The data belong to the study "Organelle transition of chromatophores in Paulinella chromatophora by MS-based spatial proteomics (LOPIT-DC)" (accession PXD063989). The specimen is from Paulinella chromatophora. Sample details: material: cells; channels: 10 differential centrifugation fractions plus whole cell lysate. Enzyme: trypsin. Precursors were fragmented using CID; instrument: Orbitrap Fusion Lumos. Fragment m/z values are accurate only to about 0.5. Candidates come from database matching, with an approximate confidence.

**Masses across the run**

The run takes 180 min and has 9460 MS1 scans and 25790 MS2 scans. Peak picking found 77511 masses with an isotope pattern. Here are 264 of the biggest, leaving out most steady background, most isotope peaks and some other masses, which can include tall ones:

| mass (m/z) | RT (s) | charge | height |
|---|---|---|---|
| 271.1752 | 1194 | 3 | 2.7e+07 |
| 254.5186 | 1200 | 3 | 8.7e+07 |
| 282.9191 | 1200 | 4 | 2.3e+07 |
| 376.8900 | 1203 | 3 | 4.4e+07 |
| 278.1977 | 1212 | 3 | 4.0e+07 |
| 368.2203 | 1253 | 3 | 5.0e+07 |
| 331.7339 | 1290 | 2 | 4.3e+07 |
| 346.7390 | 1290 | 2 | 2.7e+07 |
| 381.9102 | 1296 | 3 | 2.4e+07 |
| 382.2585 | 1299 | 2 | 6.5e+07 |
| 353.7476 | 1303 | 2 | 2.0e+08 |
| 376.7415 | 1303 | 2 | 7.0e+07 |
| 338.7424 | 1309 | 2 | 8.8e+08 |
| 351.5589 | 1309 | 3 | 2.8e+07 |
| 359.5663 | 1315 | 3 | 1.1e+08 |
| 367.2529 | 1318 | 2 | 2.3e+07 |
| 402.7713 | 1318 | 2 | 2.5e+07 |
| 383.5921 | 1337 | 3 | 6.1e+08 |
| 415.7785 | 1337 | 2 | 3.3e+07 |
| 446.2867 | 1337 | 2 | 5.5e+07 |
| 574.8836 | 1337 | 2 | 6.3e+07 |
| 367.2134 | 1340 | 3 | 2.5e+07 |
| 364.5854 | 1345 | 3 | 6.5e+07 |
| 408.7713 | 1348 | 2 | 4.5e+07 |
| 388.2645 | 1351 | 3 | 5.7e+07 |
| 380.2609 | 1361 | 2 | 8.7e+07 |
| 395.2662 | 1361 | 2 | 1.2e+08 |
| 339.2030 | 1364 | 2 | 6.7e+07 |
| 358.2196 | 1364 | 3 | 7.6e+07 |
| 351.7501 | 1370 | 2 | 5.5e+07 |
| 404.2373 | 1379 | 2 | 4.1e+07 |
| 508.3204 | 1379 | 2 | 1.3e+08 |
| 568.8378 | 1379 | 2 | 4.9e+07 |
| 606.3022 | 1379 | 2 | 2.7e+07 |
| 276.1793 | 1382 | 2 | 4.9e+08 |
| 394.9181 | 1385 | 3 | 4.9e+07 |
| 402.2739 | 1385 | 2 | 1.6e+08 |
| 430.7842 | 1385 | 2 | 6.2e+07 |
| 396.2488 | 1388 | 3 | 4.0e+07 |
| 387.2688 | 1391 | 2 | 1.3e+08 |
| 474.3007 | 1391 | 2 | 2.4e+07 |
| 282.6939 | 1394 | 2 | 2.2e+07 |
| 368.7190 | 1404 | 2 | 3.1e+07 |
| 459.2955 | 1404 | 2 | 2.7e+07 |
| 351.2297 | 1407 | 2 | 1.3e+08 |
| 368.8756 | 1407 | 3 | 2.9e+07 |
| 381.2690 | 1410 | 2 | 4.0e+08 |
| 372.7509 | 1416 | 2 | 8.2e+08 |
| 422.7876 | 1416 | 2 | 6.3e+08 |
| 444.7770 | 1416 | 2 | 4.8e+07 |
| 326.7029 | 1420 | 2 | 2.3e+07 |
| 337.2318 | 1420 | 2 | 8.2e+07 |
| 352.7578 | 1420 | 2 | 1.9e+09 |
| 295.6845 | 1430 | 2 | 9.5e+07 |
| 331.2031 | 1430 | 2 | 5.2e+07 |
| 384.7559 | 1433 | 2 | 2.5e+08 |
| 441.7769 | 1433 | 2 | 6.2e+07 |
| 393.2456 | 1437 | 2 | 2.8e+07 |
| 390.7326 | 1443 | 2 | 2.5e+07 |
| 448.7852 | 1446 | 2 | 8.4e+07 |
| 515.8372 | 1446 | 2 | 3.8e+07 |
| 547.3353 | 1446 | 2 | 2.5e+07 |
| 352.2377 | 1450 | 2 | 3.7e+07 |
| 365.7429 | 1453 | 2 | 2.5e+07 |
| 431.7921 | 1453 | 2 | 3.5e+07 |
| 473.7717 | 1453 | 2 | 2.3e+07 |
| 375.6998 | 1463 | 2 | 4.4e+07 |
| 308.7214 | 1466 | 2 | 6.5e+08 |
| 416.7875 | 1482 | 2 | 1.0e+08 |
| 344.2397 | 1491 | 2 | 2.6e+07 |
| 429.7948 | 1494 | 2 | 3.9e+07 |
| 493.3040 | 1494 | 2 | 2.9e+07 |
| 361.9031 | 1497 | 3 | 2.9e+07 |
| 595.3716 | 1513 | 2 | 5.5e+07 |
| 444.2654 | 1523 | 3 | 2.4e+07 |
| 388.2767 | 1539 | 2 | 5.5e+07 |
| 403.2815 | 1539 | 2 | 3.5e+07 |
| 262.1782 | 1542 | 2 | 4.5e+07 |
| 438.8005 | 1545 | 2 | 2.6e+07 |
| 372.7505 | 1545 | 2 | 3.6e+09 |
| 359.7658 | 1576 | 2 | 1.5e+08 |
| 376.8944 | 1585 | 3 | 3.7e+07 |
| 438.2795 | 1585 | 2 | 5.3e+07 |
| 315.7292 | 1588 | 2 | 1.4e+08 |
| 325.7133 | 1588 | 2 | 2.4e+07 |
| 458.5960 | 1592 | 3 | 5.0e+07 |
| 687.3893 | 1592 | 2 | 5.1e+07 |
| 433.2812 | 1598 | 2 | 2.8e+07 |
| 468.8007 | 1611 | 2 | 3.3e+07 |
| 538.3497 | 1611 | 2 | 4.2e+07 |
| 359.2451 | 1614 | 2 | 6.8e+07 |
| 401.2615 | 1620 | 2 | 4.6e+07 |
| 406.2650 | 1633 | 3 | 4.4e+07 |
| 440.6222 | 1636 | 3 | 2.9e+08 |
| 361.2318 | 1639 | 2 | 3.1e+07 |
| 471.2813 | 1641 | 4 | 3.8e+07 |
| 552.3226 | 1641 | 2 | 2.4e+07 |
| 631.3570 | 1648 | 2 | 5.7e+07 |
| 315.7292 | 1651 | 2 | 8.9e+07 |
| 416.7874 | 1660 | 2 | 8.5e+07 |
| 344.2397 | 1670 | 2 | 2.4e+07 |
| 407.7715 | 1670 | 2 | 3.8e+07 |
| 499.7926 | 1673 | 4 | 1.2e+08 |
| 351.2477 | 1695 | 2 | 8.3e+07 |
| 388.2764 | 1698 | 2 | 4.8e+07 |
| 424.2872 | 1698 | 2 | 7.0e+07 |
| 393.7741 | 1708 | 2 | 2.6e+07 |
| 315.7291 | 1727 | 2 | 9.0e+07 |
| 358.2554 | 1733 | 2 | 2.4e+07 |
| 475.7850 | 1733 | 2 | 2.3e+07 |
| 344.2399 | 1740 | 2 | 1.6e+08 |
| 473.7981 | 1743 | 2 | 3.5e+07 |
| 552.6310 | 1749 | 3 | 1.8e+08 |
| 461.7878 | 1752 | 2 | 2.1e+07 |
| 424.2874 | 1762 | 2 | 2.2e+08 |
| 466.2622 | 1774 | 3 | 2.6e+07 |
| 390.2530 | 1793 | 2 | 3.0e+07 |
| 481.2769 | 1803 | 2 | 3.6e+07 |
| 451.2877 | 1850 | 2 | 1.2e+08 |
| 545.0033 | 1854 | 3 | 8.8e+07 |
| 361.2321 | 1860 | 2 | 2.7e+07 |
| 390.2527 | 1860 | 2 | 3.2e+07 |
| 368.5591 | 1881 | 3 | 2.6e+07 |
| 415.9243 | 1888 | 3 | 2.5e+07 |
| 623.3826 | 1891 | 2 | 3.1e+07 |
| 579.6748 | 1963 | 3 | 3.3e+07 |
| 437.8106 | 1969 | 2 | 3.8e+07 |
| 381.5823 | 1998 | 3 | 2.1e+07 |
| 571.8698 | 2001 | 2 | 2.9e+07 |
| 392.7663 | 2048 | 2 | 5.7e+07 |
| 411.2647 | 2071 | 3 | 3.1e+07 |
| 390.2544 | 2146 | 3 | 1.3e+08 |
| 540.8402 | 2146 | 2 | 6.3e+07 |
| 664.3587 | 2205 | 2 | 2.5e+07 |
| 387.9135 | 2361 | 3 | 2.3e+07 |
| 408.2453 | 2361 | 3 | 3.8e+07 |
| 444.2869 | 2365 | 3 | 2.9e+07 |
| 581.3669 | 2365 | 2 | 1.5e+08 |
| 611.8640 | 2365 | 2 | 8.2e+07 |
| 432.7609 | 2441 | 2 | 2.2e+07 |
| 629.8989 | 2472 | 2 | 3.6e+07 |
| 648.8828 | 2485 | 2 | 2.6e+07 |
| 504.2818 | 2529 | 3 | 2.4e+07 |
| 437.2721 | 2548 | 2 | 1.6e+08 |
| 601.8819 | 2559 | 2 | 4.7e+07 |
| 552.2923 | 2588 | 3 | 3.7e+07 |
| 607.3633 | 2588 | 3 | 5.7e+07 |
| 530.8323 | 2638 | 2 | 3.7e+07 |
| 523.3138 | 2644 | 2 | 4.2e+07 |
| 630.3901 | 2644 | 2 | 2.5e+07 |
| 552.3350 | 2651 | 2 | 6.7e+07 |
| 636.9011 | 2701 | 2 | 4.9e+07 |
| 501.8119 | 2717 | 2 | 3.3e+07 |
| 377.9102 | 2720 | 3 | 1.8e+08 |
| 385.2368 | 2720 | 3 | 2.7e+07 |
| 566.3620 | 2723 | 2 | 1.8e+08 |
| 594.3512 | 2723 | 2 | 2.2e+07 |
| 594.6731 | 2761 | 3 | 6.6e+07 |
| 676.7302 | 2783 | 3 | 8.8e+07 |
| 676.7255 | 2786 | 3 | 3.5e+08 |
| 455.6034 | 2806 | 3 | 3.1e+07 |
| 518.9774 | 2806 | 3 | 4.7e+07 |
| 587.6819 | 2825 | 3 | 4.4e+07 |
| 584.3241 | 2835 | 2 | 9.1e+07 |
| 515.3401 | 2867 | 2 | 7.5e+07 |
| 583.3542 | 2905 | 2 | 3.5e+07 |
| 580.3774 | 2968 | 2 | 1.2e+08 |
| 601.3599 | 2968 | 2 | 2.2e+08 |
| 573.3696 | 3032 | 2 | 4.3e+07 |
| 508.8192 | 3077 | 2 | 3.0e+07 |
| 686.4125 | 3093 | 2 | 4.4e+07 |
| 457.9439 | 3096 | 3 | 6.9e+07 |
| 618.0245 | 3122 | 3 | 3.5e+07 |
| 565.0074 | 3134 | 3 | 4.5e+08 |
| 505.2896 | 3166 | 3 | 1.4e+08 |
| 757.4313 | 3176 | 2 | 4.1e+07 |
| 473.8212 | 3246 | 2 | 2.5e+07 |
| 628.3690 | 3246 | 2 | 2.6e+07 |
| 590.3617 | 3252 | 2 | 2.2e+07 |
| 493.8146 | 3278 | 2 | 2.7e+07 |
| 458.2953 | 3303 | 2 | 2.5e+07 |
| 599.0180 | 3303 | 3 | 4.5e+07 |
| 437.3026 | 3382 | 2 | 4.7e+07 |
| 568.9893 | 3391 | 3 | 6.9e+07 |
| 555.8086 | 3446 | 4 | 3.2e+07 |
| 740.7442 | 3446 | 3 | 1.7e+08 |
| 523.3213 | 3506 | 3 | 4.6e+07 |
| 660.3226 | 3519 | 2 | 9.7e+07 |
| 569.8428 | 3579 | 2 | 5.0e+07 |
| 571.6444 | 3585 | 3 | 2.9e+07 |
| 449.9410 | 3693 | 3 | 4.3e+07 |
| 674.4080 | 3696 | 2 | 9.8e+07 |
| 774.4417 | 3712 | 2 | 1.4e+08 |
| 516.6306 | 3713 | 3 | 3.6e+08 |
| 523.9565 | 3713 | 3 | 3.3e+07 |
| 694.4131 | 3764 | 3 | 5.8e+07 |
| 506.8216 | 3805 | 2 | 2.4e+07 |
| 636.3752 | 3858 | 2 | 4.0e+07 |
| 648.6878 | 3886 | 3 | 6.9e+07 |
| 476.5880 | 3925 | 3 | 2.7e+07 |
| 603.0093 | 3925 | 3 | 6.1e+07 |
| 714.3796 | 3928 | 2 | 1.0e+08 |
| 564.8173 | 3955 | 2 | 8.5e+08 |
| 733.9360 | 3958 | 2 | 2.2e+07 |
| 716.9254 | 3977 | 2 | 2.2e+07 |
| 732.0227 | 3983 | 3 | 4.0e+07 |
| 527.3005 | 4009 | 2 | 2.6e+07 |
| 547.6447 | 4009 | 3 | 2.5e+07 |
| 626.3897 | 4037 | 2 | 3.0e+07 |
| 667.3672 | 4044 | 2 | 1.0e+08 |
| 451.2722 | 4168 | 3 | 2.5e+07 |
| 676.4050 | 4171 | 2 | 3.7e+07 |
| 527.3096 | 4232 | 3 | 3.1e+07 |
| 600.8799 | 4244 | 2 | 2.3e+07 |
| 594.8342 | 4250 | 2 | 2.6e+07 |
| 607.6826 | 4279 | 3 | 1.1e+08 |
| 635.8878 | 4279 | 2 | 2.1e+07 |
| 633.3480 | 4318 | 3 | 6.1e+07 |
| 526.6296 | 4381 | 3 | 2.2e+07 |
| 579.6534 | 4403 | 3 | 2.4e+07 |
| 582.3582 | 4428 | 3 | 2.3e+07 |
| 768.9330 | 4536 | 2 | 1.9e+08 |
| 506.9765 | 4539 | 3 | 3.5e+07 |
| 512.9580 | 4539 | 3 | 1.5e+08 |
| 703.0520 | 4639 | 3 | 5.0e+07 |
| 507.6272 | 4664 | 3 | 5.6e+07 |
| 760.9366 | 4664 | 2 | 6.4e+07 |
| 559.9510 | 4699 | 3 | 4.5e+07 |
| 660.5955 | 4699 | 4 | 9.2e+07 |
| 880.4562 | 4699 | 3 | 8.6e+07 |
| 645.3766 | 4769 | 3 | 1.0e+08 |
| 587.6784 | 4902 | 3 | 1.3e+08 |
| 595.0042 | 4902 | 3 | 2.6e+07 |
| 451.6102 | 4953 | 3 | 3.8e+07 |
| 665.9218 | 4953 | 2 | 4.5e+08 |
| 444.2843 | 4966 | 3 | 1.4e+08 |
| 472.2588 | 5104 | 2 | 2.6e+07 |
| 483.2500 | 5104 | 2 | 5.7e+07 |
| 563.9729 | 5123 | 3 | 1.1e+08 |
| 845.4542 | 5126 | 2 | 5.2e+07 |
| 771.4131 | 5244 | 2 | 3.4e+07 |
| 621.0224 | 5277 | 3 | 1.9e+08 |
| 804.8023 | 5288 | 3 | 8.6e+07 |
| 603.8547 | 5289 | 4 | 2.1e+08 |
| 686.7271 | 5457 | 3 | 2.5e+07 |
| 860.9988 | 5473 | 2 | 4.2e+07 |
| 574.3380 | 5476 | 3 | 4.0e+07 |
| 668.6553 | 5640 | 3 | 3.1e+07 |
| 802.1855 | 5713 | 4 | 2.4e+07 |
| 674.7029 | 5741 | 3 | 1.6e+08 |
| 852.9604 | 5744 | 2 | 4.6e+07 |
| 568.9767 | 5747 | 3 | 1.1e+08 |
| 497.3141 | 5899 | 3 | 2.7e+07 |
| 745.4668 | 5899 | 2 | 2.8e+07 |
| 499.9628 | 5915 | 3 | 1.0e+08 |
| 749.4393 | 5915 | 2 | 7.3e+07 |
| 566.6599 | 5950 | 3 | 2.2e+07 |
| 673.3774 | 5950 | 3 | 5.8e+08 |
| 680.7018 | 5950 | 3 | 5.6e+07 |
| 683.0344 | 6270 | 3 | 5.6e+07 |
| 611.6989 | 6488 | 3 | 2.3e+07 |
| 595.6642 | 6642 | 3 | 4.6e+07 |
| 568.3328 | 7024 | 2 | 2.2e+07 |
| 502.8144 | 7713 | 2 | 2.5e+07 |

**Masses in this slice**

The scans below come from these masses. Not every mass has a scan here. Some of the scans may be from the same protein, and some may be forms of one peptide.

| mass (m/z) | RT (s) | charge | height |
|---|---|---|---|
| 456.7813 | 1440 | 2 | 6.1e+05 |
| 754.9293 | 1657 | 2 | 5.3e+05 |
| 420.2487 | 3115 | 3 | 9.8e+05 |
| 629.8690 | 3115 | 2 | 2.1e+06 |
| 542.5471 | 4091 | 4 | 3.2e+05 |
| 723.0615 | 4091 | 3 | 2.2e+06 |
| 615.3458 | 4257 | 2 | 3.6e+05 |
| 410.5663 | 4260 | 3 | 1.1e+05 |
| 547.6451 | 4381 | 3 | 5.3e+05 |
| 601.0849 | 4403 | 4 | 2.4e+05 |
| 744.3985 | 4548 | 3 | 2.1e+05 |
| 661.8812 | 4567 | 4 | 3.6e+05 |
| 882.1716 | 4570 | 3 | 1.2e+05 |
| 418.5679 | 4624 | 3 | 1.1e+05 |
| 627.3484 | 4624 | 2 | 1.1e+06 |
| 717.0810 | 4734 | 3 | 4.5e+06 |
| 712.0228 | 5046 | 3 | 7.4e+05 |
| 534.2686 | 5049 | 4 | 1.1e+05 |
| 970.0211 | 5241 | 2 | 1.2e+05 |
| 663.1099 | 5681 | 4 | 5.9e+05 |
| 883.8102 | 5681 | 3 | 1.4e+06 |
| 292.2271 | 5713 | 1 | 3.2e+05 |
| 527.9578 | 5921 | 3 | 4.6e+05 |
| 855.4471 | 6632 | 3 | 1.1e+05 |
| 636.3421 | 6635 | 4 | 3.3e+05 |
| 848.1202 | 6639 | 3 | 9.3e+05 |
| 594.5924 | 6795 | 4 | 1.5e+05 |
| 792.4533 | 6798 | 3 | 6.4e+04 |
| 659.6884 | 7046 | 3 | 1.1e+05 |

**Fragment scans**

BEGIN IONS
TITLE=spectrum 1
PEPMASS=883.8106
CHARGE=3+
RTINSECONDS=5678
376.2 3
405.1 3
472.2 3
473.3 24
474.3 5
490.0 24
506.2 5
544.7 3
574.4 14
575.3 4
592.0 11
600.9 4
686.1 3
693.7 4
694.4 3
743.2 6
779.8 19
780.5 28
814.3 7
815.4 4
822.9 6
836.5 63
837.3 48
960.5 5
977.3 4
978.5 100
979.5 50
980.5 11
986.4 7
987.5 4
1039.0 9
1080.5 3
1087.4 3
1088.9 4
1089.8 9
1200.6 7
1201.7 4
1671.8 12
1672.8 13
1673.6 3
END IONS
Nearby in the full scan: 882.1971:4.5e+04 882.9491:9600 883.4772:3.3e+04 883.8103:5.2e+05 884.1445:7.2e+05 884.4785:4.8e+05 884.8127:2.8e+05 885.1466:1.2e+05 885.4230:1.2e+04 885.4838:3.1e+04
Peptide: [+229.1629]-GGNTALATATIDADGIPSGYTPK[+229.1629]
Conf.: strong
Fragment assignments: 376.2 -> y1 +K[+229.1629]; 473.3 -> y2 +P; 574.4 -> y3 +T; 978.5 -> y7; 490.0 -> y7++; 814.3 -> b7; 986.4 -> b9 +TA; 1087.4 -> b10 +T; 1200.6 -> b11 +I; 600.9 -> b11++; 693.7 -> b13++ +DA; 779.8 -> b15++ +DG; 1671.8 -> b16 +I; 836.5 -> b16++; 1039.0 -> b20++; 1088.9 -> b21++ +T; 960.5 -> y7-H2O; 592.0 -> b11-H2O++; 474.3 -> y2 isotope; 575.3 -> y3 isotope; 815.4 -> b7 isotope; 979.5 -> y7 isotope; 987.5 -> b9 isotope; 1201.7 -> b11 isotope; 1672.8 -> b16 isotope

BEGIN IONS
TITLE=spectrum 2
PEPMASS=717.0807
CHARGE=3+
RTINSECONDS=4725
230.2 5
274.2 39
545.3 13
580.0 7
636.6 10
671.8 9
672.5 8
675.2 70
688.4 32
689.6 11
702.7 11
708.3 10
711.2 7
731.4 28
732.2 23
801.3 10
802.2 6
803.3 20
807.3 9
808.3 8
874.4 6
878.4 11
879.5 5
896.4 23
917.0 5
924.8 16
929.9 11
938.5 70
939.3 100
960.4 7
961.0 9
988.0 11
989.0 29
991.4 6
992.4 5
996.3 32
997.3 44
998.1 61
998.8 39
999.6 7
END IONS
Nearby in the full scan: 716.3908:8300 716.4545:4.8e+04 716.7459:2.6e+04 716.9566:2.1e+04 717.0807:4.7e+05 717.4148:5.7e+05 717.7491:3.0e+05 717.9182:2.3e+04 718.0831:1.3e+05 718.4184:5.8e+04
Peptide: [+229.1629]-EGEYVALK[+229.1629]LPSTEVR
Conf.: very strong
Fragment assignments: 274.2 -> y2 +VR; 688.4 -> y6; 801.3 -> y7 +L; 580.0 -> y8++ +K[+229.1629]; 636.6 -> y9++ +L; 671.8 -> y10++ +A; 803.3 -> y12++ +YV; 896.4 -> y14++ +GE; 545.3 -> b3 +[+229.1629]-EGE; 708.3 -> b4 +Y; 807.3 -> b5 +V; 878.4 -> b6 +A; 991.4 -> b7 +L; 675.2 -> b8++ +K[+229.1629]; 731.4 -> b9++ +L; 938.5 -> b13++; 988.0 -> b14++ +V; 929.9 -> b13-NH3++ or b13-H2O++; 711.2 -> precursor-H2O+++; 689.6 -> y6 isotope; 802.2 -> y7 isotope; 879.5 -> b6 isotope

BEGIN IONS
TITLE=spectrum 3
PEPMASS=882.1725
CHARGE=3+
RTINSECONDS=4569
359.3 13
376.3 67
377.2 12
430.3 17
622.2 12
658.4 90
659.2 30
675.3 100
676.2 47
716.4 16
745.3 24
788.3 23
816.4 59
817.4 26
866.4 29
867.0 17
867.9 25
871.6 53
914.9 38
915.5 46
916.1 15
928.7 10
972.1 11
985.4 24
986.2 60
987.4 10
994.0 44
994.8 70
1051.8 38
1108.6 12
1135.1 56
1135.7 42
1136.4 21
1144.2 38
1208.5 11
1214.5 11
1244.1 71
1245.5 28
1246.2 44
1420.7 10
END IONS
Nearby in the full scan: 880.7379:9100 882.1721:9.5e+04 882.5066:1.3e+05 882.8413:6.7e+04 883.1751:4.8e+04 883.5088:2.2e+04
Peptide: [+229.1629]-EALDSAPSTITSK[+229.1629]PIPSDK[+229.1629]
Conf.: very strong
Fragment assignments: 376.3 -> y1 +K[+229.1629]; 675.3 -> y4 +PSD; 622.2 -> y7++ +K[+229.1629]PI; 716.4 -> y9++ +TS; 866.4 -> y12++ +STI; 915.5 -> y13++ +P; 994.0 -> y15++ +SA; 1051.8 -> y16++ +D; 1108.6 -> y17++ +L; 430.3 -> b2 +[+229.1629]-EA; 745.3 -> b5 +LDS; 816.4 -> b6 +A; 1214.5 -> b10; 928.7 -> b14++; 1135.1 -> b18++; 871.6 -> b13-H2O++; 359.3 -> b1 or y1-NH3; 658.4 -> b11++ or b4; 788.3 -> y5 or a6; 377.2 -> y1 isotope; 676.2 -> y4 isotope; 817.4 -> b6 isotope

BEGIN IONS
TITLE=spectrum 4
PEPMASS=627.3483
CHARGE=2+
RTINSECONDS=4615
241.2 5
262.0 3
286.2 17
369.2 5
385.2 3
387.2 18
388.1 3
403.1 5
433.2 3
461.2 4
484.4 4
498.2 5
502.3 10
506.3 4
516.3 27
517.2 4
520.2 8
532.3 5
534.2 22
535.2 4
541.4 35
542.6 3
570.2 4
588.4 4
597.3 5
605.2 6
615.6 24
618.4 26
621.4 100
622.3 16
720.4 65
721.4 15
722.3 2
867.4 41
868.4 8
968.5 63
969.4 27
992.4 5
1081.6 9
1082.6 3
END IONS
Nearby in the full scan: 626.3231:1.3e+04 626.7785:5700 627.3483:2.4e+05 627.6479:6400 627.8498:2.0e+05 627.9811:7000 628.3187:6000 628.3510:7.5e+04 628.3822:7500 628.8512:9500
Peptide: TAITFVPYVSR
Conf.: very strong
Fragment assignments: 262.0 -> y2 +SR; 621.4 -> y5 +PYV; 720.4 -> y6 +V; 867.4 -> y7 +F; 968.5 -> y8 +T; 1081.6 -> y9 +I; 541.4 -> y9++; 286.2 -> b3 +TAI; 387.2 -> b4 +T; 534.2 -> b5 +F; 992.4 -> b9; 532.3 -> y9-H2O++; 369.2 -> b4-H2O; 516.3 -> b5-H2O; 605.2 -> a6; 618.4 -> precursor-H2O++; 388.1 -> b4 isotope; 517.2 -> b5-H2O isotope; 535.2 -> b5 isotope; 622.3 -> y5 isotope; 721.4 -> y6 isotope; 868.4 -> y7 isotope; 969.4 -> y8 isotope; 1082.6 -> y9 isotope

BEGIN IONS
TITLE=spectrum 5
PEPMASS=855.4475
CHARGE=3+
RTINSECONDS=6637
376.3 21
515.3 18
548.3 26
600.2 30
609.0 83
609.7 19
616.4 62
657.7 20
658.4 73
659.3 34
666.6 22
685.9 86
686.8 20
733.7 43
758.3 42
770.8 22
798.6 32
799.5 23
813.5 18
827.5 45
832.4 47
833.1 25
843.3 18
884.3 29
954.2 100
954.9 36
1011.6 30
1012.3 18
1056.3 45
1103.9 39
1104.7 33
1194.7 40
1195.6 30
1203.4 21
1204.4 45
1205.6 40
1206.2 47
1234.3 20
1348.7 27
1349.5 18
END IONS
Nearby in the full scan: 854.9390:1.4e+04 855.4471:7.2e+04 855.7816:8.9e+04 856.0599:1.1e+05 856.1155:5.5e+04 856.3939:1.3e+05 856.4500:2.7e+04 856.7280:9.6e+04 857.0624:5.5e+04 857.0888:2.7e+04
Peptide: [+229.1629]-EALDNEGFQDIGIISYTAK[+229.1629] and a sodium ion in place of a proton (+21.982 Da), position not fixed by the fragments
Conf.: strong
Fragment assignments: 376.3 -> y1 +K[+229.1629]; 548.3 -> y3 +TA; 798.6 -> y5 +SY; 1194.7 -> y9; 666.6 -> y10++ +D[+21.9819]; 832.4 -> y13++ +GFQ; 954.2 -> y15++ +NE; 1011.6 -> y16++ +D; 1103.9 -> y18++ +AL; 658.4 -> b4; 685.9 -> b10++; 770.8 -> b12++ +IG; 827.5 -> b13++ +I; 657.7 -> y10-H2O++; 515.3 -> a3; 884.3 -> b6-NH3 or b14++; 659.3 -> b4 isotope; 1195.6 -> y9 isotope

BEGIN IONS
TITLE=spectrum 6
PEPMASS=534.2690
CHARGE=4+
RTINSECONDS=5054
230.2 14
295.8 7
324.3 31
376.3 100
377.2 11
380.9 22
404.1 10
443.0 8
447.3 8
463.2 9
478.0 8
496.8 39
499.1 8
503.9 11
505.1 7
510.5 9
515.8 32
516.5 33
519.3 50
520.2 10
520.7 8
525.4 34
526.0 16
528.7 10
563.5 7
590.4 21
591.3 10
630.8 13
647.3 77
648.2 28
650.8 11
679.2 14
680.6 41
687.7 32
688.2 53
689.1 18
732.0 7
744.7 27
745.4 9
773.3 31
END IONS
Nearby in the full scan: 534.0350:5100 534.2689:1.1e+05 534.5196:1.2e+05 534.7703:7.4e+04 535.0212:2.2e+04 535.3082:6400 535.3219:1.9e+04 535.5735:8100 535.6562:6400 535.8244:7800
Peptide: [+229.1629]-FAAAGLDFHSLQQDDNR
Conf.: strong
Fragment assignments: 404.1 -> y3 +DNR; 647.3 -> y5 +QD; 688.2 -> y11++; 496.8 -> y12+++ +L; 773.3 -> y13++ +G; 515.8 -> y13+++; 590.4 -> b4; 295.8 -> b4++; 380.9 -> b6++ +GL; 680.6 -> b11++; 324.3 -> y5++ or b5++; 519.3 -> b3 or y4; 744.7 -> b12++ or y12++; 591.3 -> b4 isotope; 648.2 -> y5 isotope

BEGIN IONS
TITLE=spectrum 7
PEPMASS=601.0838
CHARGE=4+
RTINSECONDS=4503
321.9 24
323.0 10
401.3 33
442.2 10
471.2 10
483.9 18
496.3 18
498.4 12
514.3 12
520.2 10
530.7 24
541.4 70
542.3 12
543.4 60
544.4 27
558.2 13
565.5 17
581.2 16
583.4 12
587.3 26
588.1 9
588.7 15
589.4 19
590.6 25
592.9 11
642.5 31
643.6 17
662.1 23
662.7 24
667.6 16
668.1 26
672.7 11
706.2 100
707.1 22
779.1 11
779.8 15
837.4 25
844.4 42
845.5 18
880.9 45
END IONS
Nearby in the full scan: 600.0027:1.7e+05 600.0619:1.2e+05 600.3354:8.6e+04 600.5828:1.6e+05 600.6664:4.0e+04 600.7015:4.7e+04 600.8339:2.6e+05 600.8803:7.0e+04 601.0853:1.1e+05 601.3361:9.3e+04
Peptide: [+229.1629]-TLVVSDFSEIN[+0.9840]AHK[+229.1629]PER
Conf.: strong
Fragment assignments: 401.3 -> y3 +PER; 483.9 -> y6++ +AHK[+229.1629]; 541.4 -> y7++ +N[+0.9840]; 662.7 -> y9++ +EI; 442.2 -> y9+++; 706.2 -> y10++ +S; 471.2 -> y10+++; 779.8 -> y11++ +F; 520.2 -> y11+++; 880.9 -> y13++ +SD; 543.4 -> b3 +[+229.1629]-TLV; 642.5 -> b4 +V; 844.4 -> b6 +SD; 544.4 -> b3 isotope; 643.6 -> b4 isotope; 845.5 -> b6 isotope

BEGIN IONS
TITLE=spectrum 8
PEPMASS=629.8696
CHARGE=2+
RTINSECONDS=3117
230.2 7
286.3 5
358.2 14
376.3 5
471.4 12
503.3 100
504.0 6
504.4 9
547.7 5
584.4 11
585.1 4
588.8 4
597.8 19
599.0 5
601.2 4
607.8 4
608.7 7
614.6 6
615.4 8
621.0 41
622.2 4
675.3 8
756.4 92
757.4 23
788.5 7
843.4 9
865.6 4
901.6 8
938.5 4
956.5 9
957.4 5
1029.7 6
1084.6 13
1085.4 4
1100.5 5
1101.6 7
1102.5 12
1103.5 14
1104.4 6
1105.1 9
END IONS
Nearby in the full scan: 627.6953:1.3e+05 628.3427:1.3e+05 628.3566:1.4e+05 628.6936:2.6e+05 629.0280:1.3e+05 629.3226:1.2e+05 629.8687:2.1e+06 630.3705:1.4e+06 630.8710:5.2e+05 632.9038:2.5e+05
Peptide: [+229.1629]-GALLGDSIQR
Conf.: very strong
Fragment assignments: 503.3 -> y4; 675.3 -> y6 +GD; 788.5 -> y7 +L; 901.6 -> y8 +L; 358.2 -> b2 +[+229.1629]-GA; 471.4 -> b3 +L; 584.4 -> b4 +L; 756.4 -> b6 +GD; 843.4 -> b7 +S; 956.5 -> b8 +I; 1084.6 -> b9 +Q; 286.3 -> y2-NH3; 938.5 -> b8-H2O; 621.0 -> precursor-H2O++; 757.4 -> b6 isotope; 957.4 -> b8 isotope; 1085.4 -> b9 isotope

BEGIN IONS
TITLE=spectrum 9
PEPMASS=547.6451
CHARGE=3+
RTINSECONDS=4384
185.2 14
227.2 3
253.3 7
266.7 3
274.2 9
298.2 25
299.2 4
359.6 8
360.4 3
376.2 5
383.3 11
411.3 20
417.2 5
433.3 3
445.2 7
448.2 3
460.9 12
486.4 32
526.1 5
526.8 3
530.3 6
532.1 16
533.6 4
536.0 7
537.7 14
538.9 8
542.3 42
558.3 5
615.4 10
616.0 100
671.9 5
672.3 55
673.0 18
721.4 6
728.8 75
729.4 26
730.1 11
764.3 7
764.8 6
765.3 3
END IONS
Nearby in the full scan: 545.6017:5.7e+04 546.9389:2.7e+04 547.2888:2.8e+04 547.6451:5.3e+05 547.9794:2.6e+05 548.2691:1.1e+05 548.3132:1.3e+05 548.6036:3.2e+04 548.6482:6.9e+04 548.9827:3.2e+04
Peptide: LALLFYSDGEK[+229.1629]R
Conf.: strong
Fragment assignments: 266.7 -> y2++ +K[+229.1629]R; 417.2 -> y5++ +DGE; 460.9 -> y6++ +S; 542.3 -> y7++ +Y; 616.0 -> y8++ +F; 672.3 -> y9++ +L; 728.8 -> y10++ +L; 486.4 -> y10+++; 185.2 -> b2 +LA; 298.2 -> b3 +L; 411.3 -> b4 +L; 558.3 -> b5 +F; 721.4 -> b6 +Y; 383.3 -> a4

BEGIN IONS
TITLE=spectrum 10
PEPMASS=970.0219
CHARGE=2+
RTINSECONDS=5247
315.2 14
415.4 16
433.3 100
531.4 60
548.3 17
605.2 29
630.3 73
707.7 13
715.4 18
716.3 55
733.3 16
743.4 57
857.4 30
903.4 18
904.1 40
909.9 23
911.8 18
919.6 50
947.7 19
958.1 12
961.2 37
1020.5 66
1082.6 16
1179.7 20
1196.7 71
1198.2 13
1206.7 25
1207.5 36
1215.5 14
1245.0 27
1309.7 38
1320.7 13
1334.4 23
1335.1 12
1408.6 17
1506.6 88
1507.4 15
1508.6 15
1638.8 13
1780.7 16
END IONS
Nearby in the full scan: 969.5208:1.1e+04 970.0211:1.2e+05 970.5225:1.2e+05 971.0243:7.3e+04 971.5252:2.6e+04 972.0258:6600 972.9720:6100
Peptide: [+229.1629]-ATEVINYWQGDGK[+229.1629]
Conf.: very strong
Fragment assignments: 433.3 -> y2 +GK[+229.1629]; 548.3 -> y3 +D; 605.2 -> y4 +G; 733.3 -> y5 +Q; 919.6 -> y6 +W; 1082.6 -> y7 +Y; 1196.7 -> y8 +N; 1309.7 -> y9 +I; 1408.6 -> y10 +V; 1638.8 -> y12 +TE; 531.4 -> b3 +[+229.1629]-ATE; 630.3 -> b4 +V; 743.4 -> b5 +I; 857.4 -> b6 +N; 1020.5 -> b7 +Y; 1206.7 -> b8 +W; 1506.6 -> b11 +QGD; 415.4 -> y2-H2O; 716.3 -> y5-NH3; 1179.7 -> y8-NH3; 715.4 -> a5 or y5-H2O; 961.2 -> precursor-H2O++; 1507.4 -> b11 isotope

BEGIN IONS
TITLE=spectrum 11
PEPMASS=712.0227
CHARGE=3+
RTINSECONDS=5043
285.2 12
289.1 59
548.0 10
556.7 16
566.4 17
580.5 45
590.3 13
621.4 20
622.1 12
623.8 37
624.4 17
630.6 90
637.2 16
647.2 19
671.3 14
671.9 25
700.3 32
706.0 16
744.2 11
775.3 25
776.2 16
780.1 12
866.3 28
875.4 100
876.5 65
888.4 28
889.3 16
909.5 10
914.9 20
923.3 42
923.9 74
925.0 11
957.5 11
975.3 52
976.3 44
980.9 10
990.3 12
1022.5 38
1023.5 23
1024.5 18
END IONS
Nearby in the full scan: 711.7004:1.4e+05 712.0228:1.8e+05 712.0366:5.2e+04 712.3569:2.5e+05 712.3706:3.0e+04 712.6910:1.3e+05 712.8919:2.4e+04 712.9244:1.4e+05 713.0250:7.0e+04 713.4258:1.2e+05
Peptide: [+229.1629]-FAAAGLDFHSLQQDDNR
Conf.: very strong
Fragment assignments: 289.1 -> y2 +NR; 647.2 -> y5 +QDD; 775.3 -> y6 +Q; 888.4 -> y7 +L; 975.3 -> y8 +S; 556.7 -> y9++ +H; 630.6 -> y10++ +F; 590.3 -> b4; 875.4 -> b7 +GLD; 1022.5 -> b8 +F; 580.5 -> b9++ +H; 623.8 -> b10++ +S; 866.3 -> b14++; 923.9 -> b15++ +D; 980.9 -> b16++ +N; 621.4 -> y10-H2O++; 671.3 -> b11-H2O++; 744.2 -> y12++ or b12++; 914.9 -> b15-NH3++ or b15-H2O++; 706.0 -> precursor-H2O+++; 776.2 -> y6 isotope; 876.5 -> b7 isotope; 889.3 -> y7 isotope; 1023.5 -> b8 isotope

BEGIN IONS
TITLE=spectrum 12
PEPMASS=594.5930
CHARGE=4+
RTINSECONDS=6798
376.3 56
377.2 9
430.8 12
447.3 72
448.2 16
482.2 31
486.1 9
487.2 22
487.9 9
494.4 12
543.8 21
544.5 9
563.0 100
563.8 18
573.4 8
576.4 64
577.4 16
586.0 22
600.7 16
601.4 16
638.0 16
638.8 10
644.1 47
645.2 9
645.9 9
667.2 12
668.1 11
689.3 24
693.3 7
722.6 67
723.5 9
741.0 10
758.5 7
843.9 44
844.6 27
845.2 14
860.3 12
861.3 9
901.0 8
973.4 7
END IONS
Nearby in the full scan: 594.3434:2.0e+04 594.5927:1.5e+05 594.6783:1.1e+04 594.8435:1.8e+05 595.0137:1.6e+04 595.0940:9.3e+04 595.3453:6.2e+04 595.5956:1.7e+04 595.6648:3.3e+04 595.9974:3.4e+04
Peptide: [+229.1629]-EDAWEILK[+229.1629]NELEAK[+229.1629]
Conf.: very strong
Fragment assignments: 376.3 -> y1 +K[+229.1629]; 447.3 -> y2 +A; 576.4 -> y3 +E; 689.3 -> y4 +L; 758.5 -> y9++; 860.3 -> b5; 973.4 -> b6 +I; 543.8 -> b7++ +L; 722.6 -> b8++ +K[+229.1629]; 843.9 -> b10++ +NE; 430.8 -> y7+++ or b5++; 377.2 -> y1 isotope; 448.2 -> y2 isotope; 577.4 -> y3 isotope

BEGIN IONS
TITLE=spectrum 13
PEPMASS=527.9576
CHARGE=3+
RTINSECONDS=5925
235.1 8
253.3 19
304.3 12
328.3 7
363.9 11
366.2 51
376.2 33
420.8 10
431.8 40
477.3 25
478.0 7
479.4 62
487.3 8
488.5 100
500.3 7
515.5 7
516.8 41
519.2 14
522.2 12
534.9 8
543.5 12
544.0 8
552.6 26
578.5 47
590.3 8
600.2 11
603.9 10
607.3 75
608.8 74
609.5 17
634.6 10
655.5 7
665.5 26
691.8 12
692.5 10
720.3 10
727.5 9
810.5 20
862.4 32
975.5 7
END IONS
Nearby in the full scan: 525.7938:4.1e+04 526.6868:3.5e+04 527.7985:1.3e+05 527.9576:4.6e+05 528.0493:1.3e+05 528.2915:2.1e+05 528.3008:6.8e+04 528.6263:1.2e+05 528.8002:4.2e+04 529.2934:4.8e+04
Peptide: [+229.1629]-AADFNNLQILPH
Conf.: very strong
Fragment assignments: 253.3 -> y2 +PH; 366.2 -> y3 +L; 479.4 -> y4 +I; 607.3 -> y5 +Q; 304.3 -> y5++; 487.3 -> b3 +[+229.1629]-AAD; 634.6 -> b4 +F; 862.4 -> b6 +NN; 431.8 -> b6++; 975.5 -> b7 +L; 488.5 -> b7++; 552.6 -> b8++ +Q; 608.8 -> b9++ +I; 665.5 -> b10++ +L; 235.1 -> y2-H2O; 543.5 -> b8-H2O++; 720.3 -> y6 or a5; 522.2 -> precursor-H2O+++

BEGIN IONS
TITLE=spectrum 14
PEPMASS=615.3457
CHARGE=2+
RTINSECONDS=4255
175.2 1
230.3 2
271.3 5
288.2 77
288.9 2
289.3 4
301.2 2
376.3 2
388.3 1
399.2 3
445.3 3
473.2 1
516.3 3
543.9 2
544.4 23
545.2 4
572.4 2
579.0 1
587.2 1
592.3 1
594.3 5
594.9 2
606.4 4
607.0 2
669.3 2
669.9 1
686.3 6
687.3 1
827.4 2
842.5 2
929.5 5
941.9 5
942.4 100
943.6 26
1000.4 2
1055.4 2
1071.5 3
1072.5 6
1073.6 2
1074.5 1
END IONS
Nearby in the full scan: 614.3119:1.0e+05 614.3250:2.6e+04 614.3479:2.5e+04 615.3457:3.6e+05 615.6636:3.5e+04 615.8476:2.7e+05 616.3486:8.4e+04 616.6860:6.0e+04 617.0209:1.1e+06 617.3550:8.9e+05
Peptide: [+229.1629]-ASGVPWDLR
Conf.: very strong
Fragment assignments: 288.2 -> y2 +LR; 686.3 -> y5 +PWD; 929.5 -> y8 +SGV; 301.2 -> b1 +[+229.1629]-A; 445.3 -> b3 +SG; 544.4 -> b4 +V; 827.4 -> b6 +PW; 942.4 -> b7 +D; 1055.4 -> b8 +L; 271.3 -> y2-NH3; 669.3 -> y5-NH3; 516.3 -> a4; 606.4 -> precursor-H2O++; 545.2 -> b4 isotope; 687.3 -> y5 isotope; 943.6 -> b7 isotope

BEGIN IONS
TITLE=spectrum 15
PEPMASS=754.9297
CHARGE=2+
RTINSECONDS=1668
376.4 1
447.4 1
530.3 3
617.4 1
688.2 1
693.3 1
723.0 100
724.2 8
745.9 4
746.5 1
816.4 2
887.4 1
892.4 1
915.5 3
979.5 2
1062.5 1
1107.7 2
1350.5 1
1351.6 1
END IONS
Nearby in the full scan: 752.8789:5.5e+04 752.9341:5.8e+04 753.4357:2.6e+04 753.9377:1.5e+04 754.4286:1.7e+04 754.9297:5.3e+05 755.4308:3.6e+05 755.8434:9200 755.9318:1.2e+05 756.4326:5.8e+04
Peptide: [+229.1629]-TAGASAQVM[+15.9949]AK[+229.1629]
Conf.: strong
Fragment assignments: 693.3 -> y4; 530.3 -> b4; 617.4 -> b5 +S; 816.4 -> b7 +AQ; 915.5 -> b8 +V; 1062.5 -> b9 +M[+15.9949]; 745.9 -> precursor-H2O++

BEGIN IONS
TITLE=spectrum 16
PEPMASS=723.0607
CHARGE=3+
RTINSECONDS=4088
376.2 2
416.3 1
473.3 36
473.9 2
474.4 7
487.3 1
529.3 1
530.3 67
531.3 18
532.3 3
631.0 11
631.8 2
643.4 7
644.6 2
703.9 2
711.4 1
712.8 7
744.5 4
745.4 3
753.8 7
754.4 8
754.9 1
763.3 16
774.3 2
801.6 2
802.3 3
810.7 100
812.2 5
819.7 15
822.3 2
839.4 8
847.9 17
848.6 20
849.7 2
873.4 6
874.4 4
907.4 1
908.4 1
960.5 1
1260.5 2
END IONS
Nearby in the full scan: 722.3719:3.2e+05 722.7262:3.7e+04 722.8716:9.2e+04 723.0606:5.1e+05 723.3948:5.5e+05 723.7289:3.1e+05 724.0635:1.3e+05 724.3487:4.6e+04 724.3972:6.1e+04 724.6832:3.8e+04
Peptide: [+229.1629]-SVATGEVSGNEYTIGPK[+229.1629]
Conf.: very strong
Fragment assignments: 376.2 -> y1 +K[+229.1629]; 473.3 -> y2 +P; 530.3 -> y3 +G; 643.4 -> y4 +I; 744.5 -> y5 +T; 487.3 -> b3 +[+229.1629]-SVA; 774.3 -> b6 +TGE; 873.4 -> b7 +V; 960.5 -> b8 +S; 1260.5 -> b11 +GNE; 631.0 -> b11++; 763.3 -> b13++ +YT; 819.7 -> b14++ +I; 847.9 -> b15++ +G; 810.7 -> b14-H2O++; 531.3 -> y3 isotope; 644.6 -> y4 isotope; 874.4 -> b7 isotope

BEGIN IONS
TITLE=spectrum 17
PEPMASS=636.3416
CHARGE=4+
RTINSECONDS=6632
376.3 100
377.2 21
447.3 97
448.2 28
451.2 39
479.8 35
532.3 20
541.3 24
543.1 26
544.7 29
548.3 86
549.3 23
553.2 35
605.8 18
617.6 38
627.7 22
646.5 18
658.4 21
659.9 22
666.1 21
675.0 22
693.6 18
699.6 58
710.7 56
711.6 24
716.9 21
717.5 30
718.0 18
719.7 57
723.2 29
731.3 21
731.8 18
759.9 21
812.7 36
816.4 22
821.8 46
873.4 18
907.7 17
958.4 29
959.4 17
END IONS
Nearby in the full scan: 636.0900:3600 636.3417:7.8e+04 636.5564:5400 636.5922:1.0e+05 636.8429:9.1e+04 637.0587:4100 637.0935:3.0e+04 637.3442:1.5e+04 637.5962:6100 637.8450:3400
Against scan 5, this peptide measures about 21.98 Da lighter. The peaks in common include that scan's b4, y1 and y3. Shifted by that mass, divided by the ion's charge: that scan's b10++ to 675.0, b12++ to 759.9, b13++ to 816.4, y13++ to 821.8.
Peptide: [+229.1629]-EALDNEGFQDIGIISYTAK[+229.1629]
Conf.: very strong
Fragment assignments: 376.3 -> y1 +K[+229.1629]; 447.3 -> y2 +A; 548.3 -> y3 +T; 541.3 -> y8++; 719.7 -> y11++ +QDI; 821.8 -> y13++ +GF; 658.4 -> b4; 958.4 -> b7 +NEG; 617.6 -> b9++ +FQ; 675.0 -> b10++ +D; 731.3 -> b11++ +I; 759.9 -> b12++ +G; 816.4 -> b13++ +I; 646.5 -> y10-H2O++; 873.4 -> a6 or b14++; 377.2 -> y1 isotope; 448.2 -> y2 isotope; 549.3 -> y3 isotope; 959.4 -> b7 isotope

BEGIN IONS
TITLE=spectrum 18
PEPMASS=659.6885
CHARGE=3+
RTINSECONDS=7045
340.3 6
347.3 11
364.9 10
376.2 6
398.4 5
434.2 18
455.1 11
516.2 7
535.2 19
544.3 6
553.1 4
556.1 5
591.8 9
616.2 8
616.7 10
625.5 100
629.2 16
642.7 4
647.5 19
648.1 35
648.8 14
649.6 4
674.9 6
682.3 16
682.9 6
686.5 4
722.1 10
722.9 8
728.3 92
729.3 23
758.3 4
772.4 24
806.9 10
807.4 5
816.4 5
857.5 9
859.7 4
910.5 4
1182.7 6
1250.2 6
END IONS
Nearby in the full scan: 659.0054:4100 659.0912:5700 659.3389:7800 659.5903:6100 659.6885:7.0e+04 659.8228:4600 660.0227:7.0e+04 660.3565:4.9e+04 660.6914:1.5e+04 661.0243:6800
Peptide: [+229.1629]-DNGLVPIEDLFTSTAR
Conf.: very strong
Fragment assignments: 347.3 -> y3 +TAR; 434.2 -> y4 +S; 535.2 -> y5 +T; 682.3 -> y6 +F; 398.4 -> y7++ +L; 625.5 -> y11++; 674.9 -> y12++ +V; 516.2 -> b3 +[+229.1629]-DNG; 629.2 -> b4 +L; 728.3 -> b5 +V; 364.9 -> b5++; 1182.7 -> b9; 591.8 -> b9++; 648.1 -> b10++ +L; 722.1 -> b11++ +F; 772.4 -> b12++ +T; 616.2 -> y11-H2O++; 806.9 -> b13-H2O++; 857.5 -> b14-H2O++; 729.3 -> b5 isotope

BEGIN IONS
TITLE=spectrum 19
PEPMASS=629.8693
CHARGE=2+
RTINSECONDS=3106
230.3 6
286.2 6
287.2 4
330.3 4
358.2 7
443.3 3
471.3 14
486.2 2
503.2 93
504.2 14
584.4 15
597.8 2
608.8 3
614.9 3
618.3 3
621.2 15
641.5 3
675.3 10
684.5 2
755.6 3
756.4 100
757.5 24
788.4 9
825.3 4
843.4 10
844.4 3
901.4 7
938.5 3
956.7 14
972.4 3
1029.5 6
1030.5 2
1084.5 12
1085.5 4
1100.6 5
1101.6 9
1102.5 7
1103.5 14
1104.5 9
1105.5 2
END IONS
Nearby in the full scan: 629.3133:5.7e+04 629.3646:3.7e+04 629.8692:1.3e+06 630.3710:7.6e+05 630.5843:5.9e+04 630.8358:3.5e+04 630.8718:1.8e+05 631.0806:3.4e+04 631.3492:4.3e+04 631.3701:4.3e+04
Same precursor as scan 8 and at about the same time. The peaks in common include scan 8's b6, b7, b8, b9, y4, y6, y7 and y8.
Peptide: [+229.1629]-GALLGDSIQR
Conf.: very strong
Fragment assignments: 503.2 -> y4; 618.3 -> y5 +D; 675.3 -> y6 +G; 788.4 -> y7 +L; 901.4 -> y8 +L; 972.4 -> y9 +A; 358.2 -> b2 +[+229.1629]-GA; 471.3 -> b3 +L; 584.4 -> b4 +L; 756.4 -> b6 +GD; 843.4 -> b7 +S; 956.7 -> b8 +I; 1084.5 -> b9 +Q; 286.2 -> y2-NH3; 486.2 -> y4-NH3; 825.3 -> b7-H2O; 938.5 -> b8-H2O; 330.3 -> a2; 443.3 -> a3; 504.2 -> y4 isotope; 757.5 -> b6 isotope; 844.4 -> b7 isotope; 1085.5 -> b9 isotope

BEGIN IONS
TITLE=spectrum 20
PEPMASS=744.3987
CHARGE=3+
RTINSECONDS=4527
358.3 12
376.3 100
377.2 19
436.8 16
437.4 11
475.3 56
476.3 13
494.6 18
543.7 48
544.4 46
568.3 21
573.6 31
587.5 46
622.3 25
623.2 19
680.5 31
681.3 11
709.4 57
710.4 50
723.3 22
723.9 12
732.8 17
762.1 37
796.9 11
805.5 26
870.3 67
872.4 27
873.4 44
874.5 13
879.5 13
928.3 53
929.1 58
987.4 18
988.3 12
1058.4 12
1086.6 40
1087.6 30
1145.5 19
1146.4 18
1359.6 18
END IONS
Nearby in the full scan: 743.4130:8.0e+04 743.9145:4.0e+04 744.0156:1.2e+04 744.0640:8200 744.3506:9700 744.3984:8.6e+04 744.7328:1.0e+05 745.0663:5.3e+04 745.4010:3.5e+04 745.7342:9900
Peptide: [+229.1629]-QPIAAYNVSGEYSM[+15.9949]VK[+229.1629]
Conf.: very strong
Fragment assignments: 376.3 -> y1 +K[+229.1629]; 475.3 -> y2 +V; 622.3 -> y3 +M[+15.9949]; 709.4 -> y4 +S; 872.4 -> y5 +Y; 436.8 -> y5++; 1058.4 -> y7 +GE; 1145.5 -> y8 +S; 573.6 -> y8++; 796.9 -> y12++; 568.3 -> b3 +[+229.1629]-QPI; 873.4 -> b6 +AAY; 987.4 -> b7 +N; 1086.6 -> b8 +V; 543.7 -> b8++; 587.5 -> b9++ +S; 1359.6 -> b11 +GE; 680.5 -> b11++; 762.1 -> b12++ +Y; 805.5 -> b13++ +S; 928.3 -> b15++ +M[+15.9949]V; 358.3 -> b1 or y1-H2O; 377.2 -> y1 isotope; 476.3 -> y2 isotope; 874.5 -> b6 isotope; 988.3 -> b7 isotope; 1087.6 -> b8 isotope; 1146.4 -> y8 isotope

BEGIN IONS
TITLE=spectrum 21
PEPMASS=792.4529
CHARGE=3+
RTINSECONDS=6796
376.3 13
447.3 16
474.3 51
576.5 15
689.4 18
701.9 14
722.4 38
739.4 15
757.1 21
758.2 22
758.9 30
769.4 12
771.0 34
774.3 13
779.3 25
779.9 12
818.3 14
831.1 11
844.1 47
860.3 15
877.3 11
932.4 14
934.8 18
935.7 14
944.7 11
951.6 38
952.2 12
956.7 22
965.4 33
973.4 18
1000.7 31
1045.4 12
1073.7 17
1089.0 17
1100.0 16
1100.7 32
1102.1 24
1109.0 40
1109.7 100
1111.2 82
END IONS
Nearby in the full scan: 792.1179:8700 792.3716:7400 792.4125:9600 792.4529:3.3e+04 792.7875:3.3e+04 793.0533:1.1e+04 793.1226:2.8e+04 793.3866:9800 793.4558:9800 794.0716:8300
Same neutral mass as scan 12, at another charge and at about the same time. Recurring here: scan 12's b6, b8++, b10++, y1, y2, y3, y4 and y9++.
Peptide: [+229.1629]-EDAWEILK[+229.1629]NELEAK[+229.1629]
Conf.: very strong
Fragment assignments: 376.3 -> y1 +K[+229.1629]; 447.3 -> y2 +A; 576.5 -> y3 +E; 689.4 -> y4 +L; 932.4 -> y6 +NE; 701.9 -> y8++ +LK[+229.1629]; 758.9 -> y9++ +I; 951.6 -> y12++ +AWE; 474.3 -> b2 +[+229.1629]-ED; 860.3 -> b5 +AWE; 973.4 -> b6 +I; 722.4 -> b8++ +LK[+229.1629]; 779.3 -> b9++ +N; 844.1 -> b10++ +E; 965.4 -> b12++ +LE; 1000.7 -> b13++ +A

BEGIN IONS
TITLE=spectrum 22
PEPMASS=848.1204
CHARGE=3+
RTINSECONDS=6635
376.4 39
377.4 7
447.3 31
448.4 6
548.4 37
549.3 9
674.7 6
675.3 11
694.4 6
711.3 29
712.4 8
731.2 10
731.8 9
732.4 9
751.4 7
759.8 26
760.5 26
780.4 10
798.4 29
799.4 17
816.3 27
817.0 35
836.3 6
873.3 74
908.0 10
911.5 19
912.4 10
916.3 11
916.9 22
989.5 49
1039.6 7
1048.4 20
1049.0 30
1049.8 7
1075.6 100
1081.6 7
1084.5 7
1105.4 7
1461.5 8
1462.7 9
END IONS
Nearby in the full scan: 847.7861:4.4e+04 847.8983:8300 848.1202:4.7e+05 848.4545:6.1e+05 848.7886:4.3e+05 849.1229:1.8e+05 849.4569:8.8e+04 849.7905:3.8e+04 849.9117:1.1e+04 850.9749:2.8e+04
The same neutral mass as scan 17, in a different charge state and at about the same time. Recurring here: that scan's b10++, b11++, b12++, b13++, y1, y2 and y3.
Peptide: [+229.1629]-EALDNEGFQDIGIISYTAK[+229.1629]
Conf.: strong
Fragment assignments: 376.4 -> y1 +K[+229.1629]; 447.3 -> y2 +A; 548.4 -> y3 +T; 711.3 -> y4 +Y; 798.4 -> y5 +S; 911.5 -> y6 +I; 1081.6 -> y8 +GI; 1105.4 -> b8; 675.3 -> b10++ +QD; 731.2 -> b11++ +I; 759.8 -> b12++ +G; 816.3 -> b13++ +I; 873.3 -> b14++ +I; 916.9 -> b15++ +S; 1049.0 -> b17++ +YT; 694.4 -> y4-NH3; 780.4 -> y5-H2O; 989.5 -> b16-H2O++; 1039.6 -> b17-H2O++; 377.4 -> y1 isotope; 448.4 -> y2 isotope; 549.3 -> y3 isotope; 712.4 -> y4 isotope; 799.4 -> y5 isotope; 912.4 -> y6 isotope

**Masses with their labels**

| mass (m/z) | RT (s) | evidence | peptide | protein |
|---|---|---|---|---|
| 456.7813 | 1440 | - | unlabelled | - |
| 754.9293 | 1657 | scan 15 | [+229.1629]-TAGASAQVM[+15.9949]AK[+229.1629] | rpl2 |
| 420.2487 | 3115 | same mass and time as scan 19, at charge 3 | [+229.1629]-GALLGDSIQR | hisG |
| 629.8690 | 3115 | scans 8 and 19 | [+229.1629]-GALLGDSIQR | hisG |
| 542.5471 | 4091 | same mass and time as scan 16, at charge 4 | [+229.1629]-SVATGEVSGNEYTIGPK[+229.1629] | ndhH |
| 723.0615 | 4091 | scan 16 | [+229.1629]-SVATGEVSGNEYTIGPK[+229.1629] | ndhH |
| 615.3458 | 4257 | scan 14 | [+229.1629]-ASGVPWDLR | ndhH |
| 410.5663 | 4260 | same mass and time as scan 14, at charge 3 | [+229.1629]-ASGVPWDLR | ndhH |
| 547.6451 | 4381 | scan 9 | LALLFYSDGEK[+229.1629]R | rpl2 |
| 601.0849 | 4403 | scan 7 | [+229.1629]-TLVVSDFSEIN[+0.9840]AHK[+229.1629]PER | rpl2 |
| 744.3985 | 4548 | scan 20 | [+229.1629]-QPIAAYNVSGEYSM[+15.9949]VK[+229.1629] | hemB |
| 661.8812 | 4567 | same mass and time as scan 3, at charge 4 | [+229.1629]-EALDSAPSTITSK[+229.1629]PIPSDK[+229.1629] | hemB |
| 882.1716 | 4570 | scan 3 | [+229.1629]-EALDSAPSTITSK[+229.1629]PIPSDK[+229.1629] | hemB |
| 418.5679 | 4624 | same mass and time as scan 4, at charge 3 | TAITFVPYVSR | ndhH |
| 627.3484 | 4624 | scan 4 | TAITFVPYVSR | ndhH |
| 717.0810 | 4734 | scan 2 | [+229.1629]-EGEYVALK[+229.1629]LPSTEVR | rpl2 |
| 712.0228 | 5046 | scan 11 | [+229.1629]-FAAAGLDFHSLQQDDNR | hisG |
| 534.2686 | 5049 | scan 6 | [+229.1629]-FAAAGLDFHSLQQDDNR | hisG |
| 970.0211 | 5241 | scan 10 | [+229.1629]-ATEVINYWQGDGK[+229.1629] | ycf65 |
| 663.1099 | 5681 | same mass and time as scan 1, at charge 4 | [+229.1629]-GGNTALATATIDADGIPSGYTPK[+229.1629] | ycf65 |
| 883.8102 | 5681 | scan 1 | [+229.1629]-GGNTALATATIDADGIPSGYTPK[+229.1629] | ycf65 |
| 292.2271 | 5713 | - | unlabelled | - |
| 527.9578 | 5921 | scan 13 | [+229.1629]-AADFNNLQILPH | ndhH |
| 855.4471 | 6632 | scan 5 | [+229.1629]-EALDNEGFQDIGIISYTAK[+229.1629], carrying a sodium ion in place of a proton (+21.982 Da) at an undetermined site | hemB |
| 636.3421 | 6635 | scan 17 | [+229.1629]-EALDNEGFQDIGIISYTAK[+229.1629] | hemB |
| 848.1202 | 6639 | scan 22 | [+229.1629]-EALDNEGFQDIGIISYTAK[+229.1629] | hemB |
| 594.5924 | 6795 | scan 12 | [+229.1629]-EDAWEILK[+229.1629]NELEAK[+229.1629] | ycf65 |
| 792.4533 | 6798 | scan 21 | [+229.1629]-EDAWEILK[+229.1629]NELEAK[+229.1629] | ycf65 |
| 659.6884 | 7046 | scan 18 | [+229.1629]-DNGLVPIEDLFTSTAR | hisG |

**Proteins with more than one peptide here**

- Scans 1, 10, 12 and 21: 3 peptides of 30S ribosomal protein 3, chloroplastic (ycf65, B1X3Z3, Paulinella chromatophora). These scans cover residues 48-70, 111-124 and 139-151 of its 171 residues.
- Scans 2, 7, 9 and 15: 4 peptides of Large ribosomal subunit protein uL2m (rpl2, B1X505, Paulinella chromatophora). These scans cover residues 15-31, 91-102 and 157-182 of its 287 residues.
- Scans 3, 5, 17, 20 and 22: 3 peptides of Delta-aminolevulinic acid dehydratase (hemB, B1X578, Paulinella chromatophora). These scans cover residues 178-196, 207-225 and 274-289 of its 333 residues.
- Scans 4, 13, 14 and 16: 4 peptides of NAD(P)H-quinone oxidoreductase subunit H, organellar chromatophore (ndhH, B1X4A5, Paulinella chromatophora). These scans cover residues 59-69, 227-235, 311-327 and 369-380 of its 406 residues.
- Scans 6, 8, 11, 18 and 19: 3 peptides of ATP phosphoribosyltransferase (hisG, B1X5W0, Paulinella chromatophora). These scans cover residues 9-35 and 169-184 of its 218 residues.